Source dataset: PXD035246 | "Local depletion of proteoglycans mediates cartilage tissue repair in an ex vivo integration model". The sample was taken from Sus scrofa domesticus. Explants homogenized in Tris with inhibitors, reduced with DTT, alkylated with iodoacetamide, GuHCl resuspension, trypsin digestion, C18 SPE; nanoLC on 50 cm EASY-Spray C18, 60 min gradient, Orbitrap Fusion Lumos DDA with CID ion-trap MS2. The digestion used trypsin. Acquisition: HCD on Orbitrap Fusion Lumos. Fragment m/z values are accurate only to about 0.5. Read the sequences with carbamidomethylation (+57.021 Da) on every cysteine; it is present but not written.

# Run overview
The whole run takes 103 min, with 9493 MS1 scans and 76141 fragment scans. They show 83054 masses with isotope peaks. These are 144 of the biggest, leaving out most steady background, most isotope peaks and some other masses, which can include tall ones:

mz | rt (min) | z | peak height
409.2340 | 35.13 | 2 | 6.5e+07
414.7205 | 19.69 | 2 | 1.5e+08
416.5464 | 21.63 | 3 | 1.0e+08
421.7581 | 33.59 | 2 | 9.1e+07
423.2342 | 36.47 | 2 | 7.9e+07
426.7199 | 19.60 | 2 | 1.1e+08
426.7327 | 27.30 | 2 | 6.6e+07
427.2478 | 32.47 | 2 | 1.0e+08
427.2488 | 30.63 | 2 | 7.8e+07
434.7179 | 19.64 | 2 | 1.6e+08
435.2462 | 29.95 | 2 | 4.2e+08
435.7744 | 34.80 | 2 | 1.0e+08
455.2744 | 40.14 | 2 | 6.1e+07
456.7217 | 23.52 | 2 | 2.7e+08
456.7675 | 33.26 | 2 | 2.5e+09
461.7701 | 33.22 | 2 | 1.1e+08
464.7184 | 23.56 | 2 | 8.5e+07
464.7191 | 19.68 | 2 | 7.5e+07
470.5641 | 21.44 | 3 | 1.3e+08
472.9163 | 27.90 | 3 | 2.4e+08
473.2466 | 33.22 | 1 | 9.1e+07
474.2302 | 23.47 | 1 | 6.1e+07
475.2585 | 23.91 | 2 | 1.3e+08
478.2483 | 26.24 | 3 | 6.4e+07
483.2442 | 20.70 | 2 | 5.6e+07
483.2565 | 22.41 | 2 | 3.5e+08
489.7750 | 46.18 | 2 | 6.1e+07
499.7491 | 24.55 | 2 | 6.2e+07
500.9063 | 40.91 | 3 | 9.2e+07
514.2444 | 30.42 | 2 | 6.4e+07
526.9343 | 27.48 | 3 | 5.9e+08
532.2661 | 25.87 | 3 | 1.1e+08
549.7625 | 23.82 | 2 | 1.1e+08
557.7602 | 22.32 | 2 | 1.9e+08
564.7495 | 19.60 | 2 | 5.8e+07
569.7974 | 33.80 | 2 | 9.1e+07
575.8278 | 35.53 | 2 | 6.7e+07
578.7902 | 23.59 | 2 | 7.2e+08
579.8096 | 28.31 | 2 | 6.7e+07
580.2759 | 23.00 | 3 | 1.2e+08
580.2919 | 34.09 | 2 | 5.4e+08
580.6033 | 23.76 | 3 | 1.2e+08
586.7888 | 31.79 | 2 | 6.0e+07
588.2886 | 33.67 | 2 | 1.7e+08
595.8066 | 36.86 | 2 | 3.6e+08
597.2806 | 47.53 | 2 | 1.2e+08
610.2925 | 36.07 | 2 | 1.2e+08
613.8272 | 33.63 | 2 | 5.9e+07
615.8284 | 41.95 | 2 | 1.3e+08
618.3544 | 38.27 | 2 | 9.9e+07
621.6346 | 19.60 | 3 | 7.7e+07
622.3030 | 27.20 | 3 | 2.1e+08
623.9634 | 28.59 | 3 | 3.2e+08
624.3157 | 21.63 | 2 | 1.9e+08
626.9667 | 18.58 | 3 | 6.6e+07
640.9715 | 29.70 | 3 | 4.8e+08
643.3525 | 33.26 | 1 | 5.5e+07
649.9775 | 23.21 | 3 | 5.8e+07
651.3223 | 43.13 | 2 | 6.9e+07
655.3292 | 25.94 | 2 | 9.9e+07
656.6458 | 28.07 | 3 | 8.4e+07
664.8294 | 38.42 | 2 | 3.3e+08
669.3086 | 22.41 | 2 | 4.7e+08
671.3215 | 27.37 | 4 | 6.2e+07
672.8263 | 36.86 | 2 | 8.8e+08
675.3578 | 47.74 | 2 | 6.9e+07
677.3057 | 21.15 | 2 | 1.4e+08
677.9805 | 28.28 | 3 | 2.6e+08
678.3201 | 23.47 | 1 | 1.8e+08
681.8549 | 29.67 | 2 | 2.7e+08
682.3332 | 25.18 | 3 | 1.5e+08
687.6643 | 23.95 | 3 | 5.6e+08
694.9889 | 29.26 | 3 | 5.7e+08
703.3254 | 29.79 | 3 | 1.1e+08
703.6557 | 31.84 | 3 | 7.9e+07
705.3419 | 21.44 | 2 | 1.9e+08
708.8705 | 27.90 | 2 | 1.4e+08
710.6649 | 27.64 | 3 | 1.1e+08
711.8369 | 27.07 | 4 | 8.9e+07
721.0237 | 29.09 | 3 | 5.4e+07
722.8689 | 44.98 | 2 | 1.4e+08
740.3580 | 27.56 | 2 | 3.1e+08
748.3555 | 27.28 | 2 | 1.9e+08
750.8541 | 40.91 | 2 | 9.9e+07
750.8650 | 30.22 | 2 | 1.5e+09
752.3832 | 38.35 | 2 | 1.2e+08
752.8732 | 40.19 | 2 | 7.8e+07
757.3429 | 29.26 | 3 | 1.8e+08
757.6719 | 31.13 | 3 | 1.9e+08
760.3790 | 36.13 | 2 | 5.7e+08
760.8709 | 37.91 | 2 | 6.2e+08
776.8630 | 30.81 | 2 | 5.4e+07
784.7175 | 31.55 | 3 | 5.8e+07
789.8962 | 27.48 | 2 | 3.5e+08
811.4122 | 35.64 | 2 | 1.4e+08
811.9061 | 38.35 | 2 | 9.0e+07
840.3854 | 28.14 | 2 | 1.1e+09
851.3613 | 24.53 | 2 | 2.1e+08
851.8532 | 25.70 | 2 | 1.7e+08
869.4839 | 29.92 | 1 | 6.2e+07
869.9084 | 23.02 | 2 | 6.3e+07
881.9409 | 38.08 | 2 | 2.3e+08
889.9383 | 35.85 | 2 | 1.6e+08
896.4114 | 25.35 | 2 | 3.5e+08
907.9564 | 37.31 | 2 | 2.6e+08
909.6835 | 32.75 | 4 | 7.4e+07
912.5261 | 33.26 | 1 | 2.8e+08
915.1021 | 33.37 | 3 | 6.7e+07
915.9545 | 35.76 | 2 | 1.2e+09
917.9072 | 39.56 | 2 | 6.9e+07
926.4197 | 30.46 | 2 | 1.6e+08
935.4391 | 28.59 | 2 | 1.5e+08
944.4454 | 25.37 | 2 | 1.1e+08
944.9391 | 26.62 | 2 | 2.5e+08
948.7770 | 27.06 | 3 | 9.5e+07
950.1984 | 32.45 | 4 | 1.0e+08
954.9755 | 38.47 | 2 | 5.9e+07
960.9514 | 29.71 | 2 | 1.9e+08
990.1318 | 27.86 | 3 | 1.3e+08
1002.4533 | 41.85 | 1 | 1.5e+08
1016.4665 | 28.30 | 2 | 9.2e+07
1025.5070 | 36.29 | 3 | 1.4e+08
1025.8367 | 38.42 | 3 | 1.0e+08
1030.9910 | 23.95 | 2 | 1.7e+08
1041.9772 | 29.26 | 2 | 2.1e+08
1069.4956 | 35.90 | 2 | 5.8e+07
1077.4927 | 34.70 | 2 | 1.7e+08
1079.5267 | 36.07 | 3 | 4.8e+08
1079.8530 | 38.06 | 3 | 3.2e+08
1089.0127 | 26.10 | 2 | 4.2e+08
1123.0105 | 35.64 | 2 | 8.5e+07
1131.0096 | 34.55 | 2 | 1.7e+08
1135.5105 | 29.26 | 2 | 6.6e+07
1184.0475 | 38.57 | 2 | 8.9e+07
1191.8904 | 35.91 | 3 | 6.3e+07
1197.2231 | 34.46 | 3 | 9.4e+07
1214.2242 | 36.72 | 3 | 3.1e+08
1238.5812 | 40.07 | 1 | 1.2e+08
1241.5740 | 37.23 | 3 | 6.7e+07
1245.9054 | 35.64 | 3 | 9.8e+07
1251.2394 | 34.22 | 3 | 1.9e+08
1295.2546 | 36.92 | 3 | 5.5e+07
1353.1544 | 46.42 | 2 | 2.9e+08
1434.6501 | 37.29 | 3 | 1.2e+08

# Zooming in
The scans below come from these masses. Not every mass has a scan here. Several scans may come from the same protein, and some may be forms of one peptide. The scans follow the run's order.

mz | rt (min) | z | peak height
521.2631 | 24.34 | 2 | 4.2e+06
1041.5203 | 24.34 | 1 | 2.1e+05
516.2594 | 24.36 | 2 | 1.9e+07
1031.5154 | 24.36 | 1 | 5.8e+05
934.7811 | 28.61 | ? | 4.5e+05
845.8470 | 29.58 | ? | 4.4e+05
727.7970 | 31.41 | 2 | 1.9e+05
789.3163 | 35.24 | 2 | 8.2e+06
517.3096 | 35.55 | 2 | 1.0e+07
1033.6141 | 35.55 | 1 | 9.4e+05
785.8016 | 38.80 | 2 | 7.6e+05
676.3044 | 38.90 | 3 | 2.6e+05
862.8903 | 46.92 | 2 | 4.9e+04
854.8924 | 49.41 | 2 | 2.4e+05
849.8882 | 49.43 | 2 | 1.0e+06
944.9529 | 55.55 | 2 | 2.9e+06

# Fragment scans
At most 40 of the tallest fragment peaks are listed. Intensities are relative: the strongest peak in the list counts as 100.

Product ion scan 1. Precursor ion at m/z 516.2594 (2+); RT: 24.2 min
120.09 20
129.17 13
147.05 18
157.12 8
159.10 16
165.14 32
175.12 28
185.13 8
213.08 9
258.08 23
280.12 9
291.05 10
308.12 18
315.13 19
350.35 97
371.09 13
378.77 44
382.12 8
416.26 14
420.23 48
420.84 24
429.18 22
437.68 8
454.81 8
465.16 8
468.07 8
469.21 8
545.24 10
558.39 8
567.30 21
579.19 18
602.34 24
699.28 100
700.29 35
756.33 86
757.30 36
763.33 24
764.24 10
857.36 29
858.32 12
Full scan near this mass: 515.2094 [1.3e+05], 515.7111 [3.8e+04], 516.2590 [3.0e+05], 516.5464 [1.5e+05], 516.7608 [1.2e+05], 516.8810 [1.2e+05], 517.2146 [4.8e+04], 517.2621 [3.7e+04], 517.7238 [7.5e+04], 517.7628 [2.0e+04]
Marked peaks: 416.26 y3 +QLR, 545.24 y4 +E, 602.34 y5 +G, 699.28 y6 +P, 350.35 y6(2+), 756.33 y7 +G, 378.77 y7(2+), 429.18 y8(2+) +T, 420.23 y8-H2O(2+), 258.08 b3-H2O, 315.13 b4-H2O, 469.21 b6-H2O, 147.05 a2, 175.12 y1 or b2, 857.36 b9 or y8, 700.29 y6 isotope, 757.30 y7 isotope
Interpretation: SSTGPGEQLR, 0.99

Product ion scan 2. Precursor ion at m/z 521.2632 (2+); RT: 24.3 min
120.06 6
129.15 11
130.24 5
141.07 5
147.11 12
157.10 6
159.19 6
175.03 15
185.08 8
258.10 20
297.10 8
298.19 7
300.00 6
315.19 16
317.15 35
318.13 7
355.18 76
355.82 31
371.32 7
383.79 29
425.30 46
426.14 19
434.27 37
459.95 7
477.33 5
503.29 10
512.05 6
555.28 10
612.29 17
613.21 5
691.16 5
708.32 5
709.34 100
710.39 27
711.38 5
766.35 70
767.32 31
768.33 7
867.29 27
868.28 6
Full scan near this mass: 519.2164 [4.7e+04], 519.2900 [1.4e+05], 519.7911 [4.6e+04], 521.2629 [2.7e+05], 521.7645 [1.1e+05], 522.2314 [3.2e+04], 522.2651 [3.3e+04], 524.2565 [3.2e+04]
Compared with scan 1, the neutral mass is about 10.01 Da heavier. Shifted by that mass, divided by the ion's charge: that scan's y4 to 555.28, y5 to 612.29, y6 to 709.34, y6(2+) to 355.18, y7 to 766.35.
Marked peaks: 185.08 y1 +R[Label:13C(6)15N(4)], 298.19 y2 +L, 555.28 y4 +EQ, 612.29 y5 +G, 709.34 y6 +P, 355.18 y6(2+), 766.35 y7 +G, 383.79 y7(2+), 867.29 y8 +T, 434.27 y8(2+), 175.03 b2 +SS, 425.30 y8-H2O(2+), 157.10 b2-H2O, 258.10 b3-H2O, 315.19 b4-H2O, 147.11 a2, 613.21 y5 isotope, 710.39 y6 isotope, 767.32 y7 isotope, 868.28 y8 isotope
Interpretation: SSTGPGEQLR[Label:13C(6)15N(4)], 0.99

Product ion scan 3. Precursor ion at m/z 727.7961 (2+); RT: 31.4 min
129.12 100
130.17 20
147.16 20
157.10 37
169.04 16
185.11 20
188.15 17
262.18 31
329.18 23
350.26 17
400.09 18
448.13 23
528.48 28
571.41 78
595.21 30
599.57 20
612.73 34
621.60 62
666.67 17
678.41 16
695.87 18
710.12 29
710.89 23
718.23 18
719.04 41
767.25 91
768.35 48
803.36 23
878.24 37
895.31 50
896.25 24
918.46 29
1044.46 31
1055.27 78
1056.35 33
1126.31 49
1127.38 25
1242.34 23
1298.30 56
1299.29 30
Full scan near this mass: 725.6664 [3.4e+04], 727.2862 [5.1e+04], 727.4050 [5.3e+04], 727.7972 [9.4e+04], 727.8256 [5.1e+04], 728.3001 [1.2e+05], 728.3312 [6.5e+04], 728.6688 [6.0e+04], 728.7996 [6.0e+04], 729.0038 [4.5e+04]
Marked peaks: 147.16 y1 +K, 262.18 y2 +D, 448.13 y4 +DA, 595.21 y5 +F, 710.12 y6 +D, 767.25 y7 +G, 895.31 y8 +Q, 1055.27 y9 +C, 528.48 y9(2+), 1126.31 y10 +A, 621.60 y11(2+) +D, 1298.30 y12 +G, 157.10 b2 +GV, 329.18 b4 +GD, 400.09 b5 +A, 129.12 a2, 719.04 precursor-H2O(2+), 768.35 y7 isotope, 896.25 y8 isotope, 1056.35 y9 isotope, 1127.38 y10 isotope, 1299.29 y12 isotope
Interpretation: GVGDACQGDFDADK, 0.99

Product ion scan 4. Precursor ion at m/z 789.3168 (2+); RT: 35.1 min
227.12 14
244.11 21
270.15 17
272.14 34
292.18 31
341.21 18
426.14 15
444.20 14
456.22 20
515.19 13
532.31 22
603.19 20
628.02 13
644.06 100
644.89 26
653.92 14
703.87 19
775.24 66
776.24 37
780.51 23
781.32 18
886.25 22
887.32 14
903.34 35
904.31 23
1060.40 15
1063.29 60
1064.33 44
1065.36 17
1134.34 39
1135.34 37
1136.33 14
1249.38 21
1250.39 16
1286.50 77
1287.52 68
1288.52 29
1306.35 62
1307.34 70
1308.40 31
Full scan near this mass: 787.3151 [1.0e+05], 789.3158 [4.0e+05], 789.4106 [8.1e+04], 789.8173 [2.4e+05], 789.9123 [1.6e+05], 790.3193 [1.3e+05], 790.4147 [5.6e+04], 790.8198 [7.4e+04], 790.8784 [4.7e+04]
Marked peaks: 270.15 y2 +DK[Label:13C(6)15N(2)], 341.21 y3 +A, 456.22 y4 +D, 603.19 y5 +F, 775.24 y7 +GD, 903.34 y8 +Q, 1063.29 y9 +C, 532.31 y9(2+), 1134.34 y10 +A, 1249.38 y11 +D, 1306.35 y12 +G, 653.92 y12(2+), 272.14 b3 +DGV, 444.20 b5 +GD, 515.19 b6 +A, 886.25 y8-NH3, 426.14 b5-H2O, 244.11 a3, 780.51 precursor-H2O(2+), 776.24 y7 isotope, 887.32 y8-NH3 isotope, 904.31 y8 isotope, 1064.33 y9 isotope, 1250.39 y11 isotope
Interpretation: DGVGDACQGDFDADK[Label:13C(6)15N(2)], 0.99

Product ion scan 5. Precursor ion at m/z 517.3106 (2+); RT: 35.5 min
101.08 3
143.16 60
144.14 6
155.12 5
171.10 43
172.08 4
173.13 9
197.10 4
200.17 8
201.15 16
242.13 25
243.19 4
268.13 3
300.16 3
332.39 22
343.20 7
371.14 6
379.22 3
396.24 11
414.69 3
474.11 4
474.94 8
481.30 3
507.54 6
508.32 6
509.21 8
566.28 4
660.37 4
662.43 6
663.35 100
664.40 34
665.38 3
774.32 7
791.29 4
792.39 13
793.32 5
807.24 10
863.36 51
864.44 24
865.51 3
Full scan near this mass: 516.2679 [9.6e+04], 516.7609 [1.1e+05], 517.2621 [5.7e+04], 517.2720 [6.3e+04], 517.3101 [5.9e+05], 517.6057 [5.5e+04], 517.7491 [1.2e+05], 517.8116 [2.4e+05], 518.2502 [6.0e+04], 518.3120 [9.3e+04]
Marked peaks: 155.12 y1 +K[Label:13C(6)15N(2)], 268.13 y2 +L, 396.24 y3 +Q, 509.21 y4 +I, 566.28 y5 +G, 663.35 y6 +P, 332.39 y6(2+), 792.39 y7 +E, 863.36 y8 +A, 171.10 b2 +AV, 242.13 b3 +A, 371.14 b4 +E, 379.22 y3-NH3, 774.32 y7-H2O, 143.16 a2, 343.20 a4, 664.40 y6 isotope, 793.32 y7 isotope, 864.44 y8 isotope
Interpretation: AVAEPGIQLK[Label:13C(6)15N(2)], 0.99

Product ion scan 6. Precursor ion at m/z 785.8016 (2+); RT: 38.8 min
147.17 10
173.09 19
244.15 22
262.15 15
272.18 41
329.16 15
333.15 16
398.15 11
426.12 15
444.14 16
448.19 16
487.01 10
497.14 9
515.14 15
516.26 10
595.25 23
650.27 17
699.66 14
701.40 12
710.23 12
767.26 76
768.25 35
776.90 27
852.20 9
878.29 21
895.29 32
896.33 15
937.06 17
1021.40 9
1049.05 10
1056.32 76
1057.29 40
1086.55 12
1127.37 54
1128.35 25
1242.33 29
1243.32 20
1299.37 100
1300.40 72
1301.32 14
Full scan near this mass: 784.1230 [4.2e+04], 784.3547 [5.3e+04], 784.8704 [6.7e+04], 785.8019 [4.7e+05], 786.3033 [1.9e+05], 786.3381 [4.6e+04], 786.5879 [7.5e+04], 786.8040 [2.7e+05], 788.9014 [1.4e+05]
Compared with scan 4, this peptide measures about 7.03 Da lighter. Shared peaks include that scan's b3, b5 and b6. Shifted by that mass: scan 4's y8 to 896.33, y9 to 1056.32, y10 to 1127.37, y11 to 1242.33, y12 to 1299.37.
Marked peaks: 147.17 y1 +K, 262.15 y2 +D, 333.15 y3 +A, 448.19 y4 +D, 595.25 y5 +F, 710.23 y6 +D, 767.26 y7 +G, 896.33 y8 +Q[Deamidated], 1056.32 y9 +C, 1127.37 y10 +A, 1242.33 y11 +D, 1299.37 y12 +G, 650.27 y12(2+), 699.66 y13(2+) +V, 173.09 b2 +DG, 272.18 b3 +V, 329.16 b4 +G, 444.14 b5 +D, 515.14 b6 +A, 878.29 y8-H2O, 426.12 b5-H2O, 497.14 b6-H2O, 244.15 a3 or y2-H2O, 776.90 precursor-H2O(2+), 768.25 y7 isotope, 1057.29 y9 isotope, 1128.35 y10 isotope, 1243.32 y11 isotope, 1300.40 y12 isotope
Interpretation: DGVGDACQ[Deamidated]GDFDADK, 0.95

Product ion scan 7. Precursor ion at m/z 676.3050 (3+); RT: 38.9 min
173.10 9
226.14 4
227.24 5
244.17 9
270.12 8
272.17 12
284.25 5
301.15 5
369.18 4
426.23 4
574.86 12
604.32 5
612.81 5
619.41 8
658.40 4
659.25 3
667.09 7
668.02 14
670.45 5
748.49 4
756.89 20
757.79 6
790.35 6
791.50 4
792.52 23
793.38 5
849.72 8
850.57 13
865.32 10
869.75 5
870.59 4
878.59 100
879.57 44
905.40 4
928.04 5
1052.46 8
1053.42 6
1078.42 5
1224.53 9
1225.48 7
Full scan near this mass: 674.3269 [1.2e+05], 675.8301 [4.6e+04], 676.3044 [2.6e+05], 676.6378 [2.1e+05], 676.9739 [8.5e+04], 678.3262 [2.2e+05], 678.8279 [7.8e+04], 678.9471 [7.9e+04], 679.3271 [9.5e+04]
Relative to scan 4, this peptide measures about 449.27 Da heavier. Shared peaks include scan 4's b3 and y2. Moved by the same mass, divided by the ion's charge: scan 4's y3 to 790.35 (y7 here), y4 to 905.40 (y8 here), y5 to 1052.46 (y9 here), y7 to 1224.53 (y11 here), y9(2+) to 756.89 (y13(2+) here).
Marked peaks: 270.12 y2 +DK[Label:13C(6)15N(2)], 369.18 y3 +V, 604.32 y5 +K[Label:13C(6)15N(2)]V, 790.35 y7 +AD, 905.40 y8 +D, 1052.46 y9 +F, 1224.53 y11 +GD, 612.81 y11(2+), 756.89 y13(2+) +CQ, 792.52 y14(2+) +A, 849.72 y15(2+) +D, 878.59 y16(2+) +G, 173.10 b2 +DG, 272.17 b3 +V, 619.41 b12(2+), 668.02 y12-H2O(2+), 426.23 b5-H2O, 244.17 a3, 301.15 a4, 670.45 precursor-H2O(3+), 791.50 y7 isotope, 1053.42 y9 isotope, 1225.48 y11 isotope
Interpretation: DGVGDACQGDFDADK[Label:13C(6)15N(2)]VVDK[Label:13C(6)15N(2)], 0.99

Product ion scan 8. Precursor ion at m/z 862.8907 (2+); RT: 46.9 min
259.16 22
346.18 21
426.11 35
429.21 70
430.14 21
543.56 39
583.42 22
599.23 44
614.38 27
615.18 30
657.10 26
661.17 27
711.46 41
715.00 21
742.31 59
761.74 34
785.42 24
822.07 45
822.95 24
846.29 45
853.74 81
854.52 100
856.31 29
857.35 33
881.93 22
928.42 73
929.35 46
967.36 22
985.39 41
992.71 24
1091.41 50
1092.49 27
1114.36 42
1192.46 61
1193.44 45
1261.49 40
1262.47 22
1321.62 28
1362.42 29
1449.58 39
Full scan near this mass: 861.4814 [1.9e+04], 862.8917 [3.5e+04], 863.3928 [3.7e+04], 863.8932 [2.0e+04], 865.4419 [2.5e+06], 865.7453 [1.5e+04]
Marked peaks: 429.21 y3 +PFR[Label:13C(6)15N(4)], 614.38 y5 +AN, 742.31 y6 +Q, 928.42 y7 +W, 1091.41 y8 +Y, 1192.46 y9 +T, 661.17 y10(2+) +Q, 1449.58 y11 +E, 853.74 precursor-H2O(2+), 430.14 y3 isotope, 929.35 y7 isotope, 1092.49 y8 isotope, 1193.44 y9 isotope
Interpretation: QM[Oxidation]EQTYWQANPFR[Label:13C(6)15N(4)], 0.99

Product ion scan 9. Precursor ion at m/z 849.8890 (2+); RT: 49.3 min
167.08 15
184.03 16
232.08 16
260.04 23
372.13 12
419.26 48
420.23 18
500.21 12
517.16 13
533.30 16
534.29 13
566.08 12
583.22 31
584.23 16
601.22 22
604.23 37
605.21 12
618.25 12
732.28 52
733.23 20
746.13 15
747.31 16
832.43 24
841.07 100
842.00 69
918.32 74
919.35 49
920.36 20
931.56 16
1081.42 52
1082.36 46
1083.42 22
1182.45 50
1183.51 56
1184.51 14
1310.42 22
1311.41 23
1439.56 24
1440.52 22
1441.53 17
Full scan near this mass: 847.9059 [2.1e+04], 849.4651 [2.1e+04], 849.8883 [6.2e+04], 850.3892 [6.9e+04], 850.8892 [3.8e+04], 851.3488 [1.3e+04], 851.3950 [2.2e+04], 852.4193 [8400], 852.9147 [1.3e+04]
Marked peaks: 419.26 y3 +PFR, 533.30 y4 +N, 604.23 y5 +A, 732.28 y6 +Q, 918.32 y7 +W, 1081.42 y8 +Y, 1182.45 y9 +T, 1310.42 y10 +Q, 1439.56 y11 +E, 260.04 b2 +QM, 517.16 b4 +EQ, 618.25 b5 +T, 372.13 b3-NH3, 500.21 b4-NH3, 601.22 b5-NH3, 232.08 a2, 841.07 precursor-H2O(2+), 420.23 y3 isotope, 605.21 y5 isotope, 733.23 y6 isotope, 919.35 y7 isotope, 1082.36 y8 isotope, 1311.41 y10 isotope, 1440.52 y11 isotope
Interpretation: QMEQTYWQANPFR, 0.99

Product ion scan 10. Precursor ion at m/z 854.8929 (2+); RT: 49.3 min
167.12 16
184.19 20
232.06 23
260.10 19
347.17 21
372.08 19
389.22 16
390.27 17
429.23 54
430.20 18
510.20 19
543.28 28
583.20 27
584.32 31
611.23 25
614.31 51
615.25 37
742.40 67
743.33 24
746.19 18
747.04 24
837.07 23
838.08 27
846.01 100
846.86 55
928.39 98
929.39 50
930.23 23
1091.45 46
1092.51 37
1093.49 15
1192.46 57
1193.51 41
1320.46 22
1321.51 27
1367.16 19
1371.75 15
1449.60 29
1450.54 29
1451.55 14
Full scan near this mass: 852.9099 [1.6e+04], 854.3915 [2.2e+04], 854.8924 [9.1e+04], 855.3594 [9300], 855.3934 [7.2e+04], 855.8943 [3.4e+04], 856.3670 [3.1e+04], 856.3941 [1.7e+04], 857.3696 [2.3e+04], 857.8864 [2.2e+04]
Compared with scan 9, this peptide measures about 10.01 Da heavier. Shared peaks include that scan's b2. Moved by the same mass: that scan's y3 to 429.23, y4 to 543.28, y5 to 614.31, y6 to 742.40, y7 to 928.39.
Marked peaks: 429.23 y3 +PFR[Label:13C(6)15N(4)], 543.28 y4 +N, 614.31 y5 +A, 742.40 y6 +Q, 928.39 y7 +W, 1091.45 y8 +Y, 1192.46 y9 +T, 1320.46 y10 +Q, 1449.60 y11 +E, 260.10 b2 +QM, 389.22 b3 +E, 167.12 y1-H2O, 372.08 b3-NH3, 232.06 a2, 846.01 precursor-H2O(2+), 430.20 y3 isotope, 743.33 y6 isotope, 929.39 y7 isotope, 1092.51 y8 isotope, 1193.51 y9 isotope, 1450.54 y11 isotope
Interpretation: QMEQTYWQANPFR[Label:13C(6)15N(4)], 0.99

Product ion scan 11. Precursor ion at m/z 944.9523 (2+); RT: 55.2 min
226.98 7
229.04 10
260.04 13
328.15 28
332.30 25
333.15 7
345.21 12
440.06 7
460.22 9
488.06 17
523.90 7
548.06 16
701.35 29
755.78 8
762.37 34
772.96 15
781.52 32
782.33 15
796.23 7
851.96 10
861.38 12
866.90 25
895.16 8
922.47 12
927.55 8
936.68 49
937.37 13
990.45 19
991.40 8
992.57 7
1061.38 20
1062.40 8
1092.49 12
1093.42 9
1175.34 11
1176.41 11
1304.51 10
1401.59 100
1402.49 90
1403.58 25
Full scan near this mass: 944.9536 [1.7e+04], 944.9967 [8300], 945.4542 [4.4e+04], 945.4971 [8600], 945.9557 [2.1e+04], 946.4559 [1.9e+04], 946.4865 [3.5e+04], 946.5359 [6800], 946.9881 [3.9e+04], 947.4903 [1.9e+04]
Marked peaks: 332.30 y2 +FR[Label:13C(6)15N(4)], 548.06 y4 +TD, 762.37 y6 +TL, 861.38 y7 +V, 990.45 y8 +E, 1061.38 y9 +A, 1175.34 y10 +N, 1304.51 y11 +E, 1401.59 y12 +P, 701.35 y12(2+), 781.52 y13(2+) +C, 229.04 b2 +ID, 328.15 b3 +V, 488.06 b4 +C, 460.22 a4, 936.68 precursor-NH3(2+), 991.40 y8 isotope, 1062.40 y9 isotope, 1176.41 y10 isotope, 1402.49 y12 isotope
Interpretation: IDVCPENAEVTLTDFR[Label:13C(6)15N(4)], 0.99

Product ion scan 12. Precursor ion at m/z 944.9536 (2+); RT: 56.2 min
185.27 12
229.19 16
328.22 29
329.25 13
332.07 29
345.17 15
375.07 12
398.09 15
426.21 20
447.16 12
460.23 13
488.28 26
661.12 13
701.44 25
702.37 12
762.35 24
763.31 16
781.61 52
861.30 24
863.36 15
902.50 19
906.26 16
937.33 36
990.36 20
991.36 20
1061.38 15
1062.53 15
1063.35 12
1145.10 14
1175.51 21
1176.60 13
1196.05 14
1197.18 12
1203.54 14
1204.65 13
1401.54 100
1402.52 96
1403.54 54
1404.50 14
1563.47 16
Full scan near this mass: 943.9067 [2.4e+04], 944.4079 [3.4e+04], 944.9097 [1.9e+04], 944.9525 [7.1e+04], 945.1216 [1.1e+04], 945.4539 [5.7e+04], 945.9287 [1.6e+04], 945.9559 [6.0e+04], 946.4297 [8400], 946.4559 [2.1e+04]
The same precursor as scan 11. The peaks in common include that scan's y6, y7, y8, y9, y10, y12, y12(2+) and y13(2+).
Marked peaks: 185.27 y1 +R[Label:13C(6)15N(4)], 332.07 y2 +F, 447.16 y3 +D, 661.12 y5 +LT, 762.35 y6 +T, 861.30 y7 +V, 990.36 y8 +E, 1061.38 y9 +A, 1175.51 y10 +N, 1401.54 y12 +PE, 701.44 y12(2+), 781.61 y13(2+) +C, 229.19 b2 +ID, 328.22 b3 +V, 488.28 b4 +C, 460.23 a4, 1176.60 y10 isotope, 1402.52 y12 isotope
Interpretation: IDVCPENAEVTLTDFR[Label:13C(6)15N(4)], 0.99

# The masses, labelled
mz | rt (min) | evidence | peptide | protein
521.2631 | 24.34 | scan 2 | SSTGPGEQLR[Label:13C(6)15N(4)] | COMP
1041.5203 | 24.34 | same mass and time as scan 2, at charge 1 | SSTGPGEQLR[Label:13C(6)15N(4)] | COMP
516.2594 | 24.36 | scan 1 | SSTGPGEQLR | COMP
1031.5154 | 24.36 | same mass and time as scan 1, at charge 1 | SSTGPGEQLR | COMP
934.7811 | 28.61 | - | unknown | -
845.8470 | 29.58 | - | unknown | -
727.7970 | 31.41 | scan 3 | GVGDACQGDFDADK | COMP
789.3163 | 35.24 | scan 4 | DGVGDACQGDFDADK[Label:13C(6)15N(2)] | COMP
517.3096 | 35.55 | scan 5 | AVAEPGIQLK[Label:13C(6)15N(2)] | COMP
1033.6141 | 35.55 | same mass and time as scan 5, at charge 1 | AVAEPGIQLK[Label:13C(6)15N(2)] | COMP
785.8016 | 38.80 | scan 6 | DGVGDACQ[Deamidated]GDFDADK | COMP
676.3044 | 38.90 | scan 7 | DGVGDACQGDFDADK[Label:13C(6)15N(2)]VVDK[Label:13C(6)15N(2)] | COMP
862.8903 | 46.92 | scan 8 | QM[Oxidation]EQTYWQANPFR[Label:13C(6)15N(4)] | COMP
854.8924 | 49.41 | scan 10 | QMEQTYWQANPFR[Label:13C(6)15N(4)] | COMP
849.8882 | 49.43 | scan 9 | QMEQTYWQANPFR | COMP
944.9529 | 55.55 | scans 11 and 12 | IDVCPENAEVTLTDFR[Label:13C(6)15N(4)] | COMP

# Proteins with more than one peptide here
- Scans 1, 2, 3, 4, 5, 6, 7, 8, 9, 10, 11 and 12: 7 peptides of Cartilage oligomeric matrix protein (COMP, A0A8D2BJ94). These scans cover residues 497-531, 617-639 and 643-652 of its 758 residues.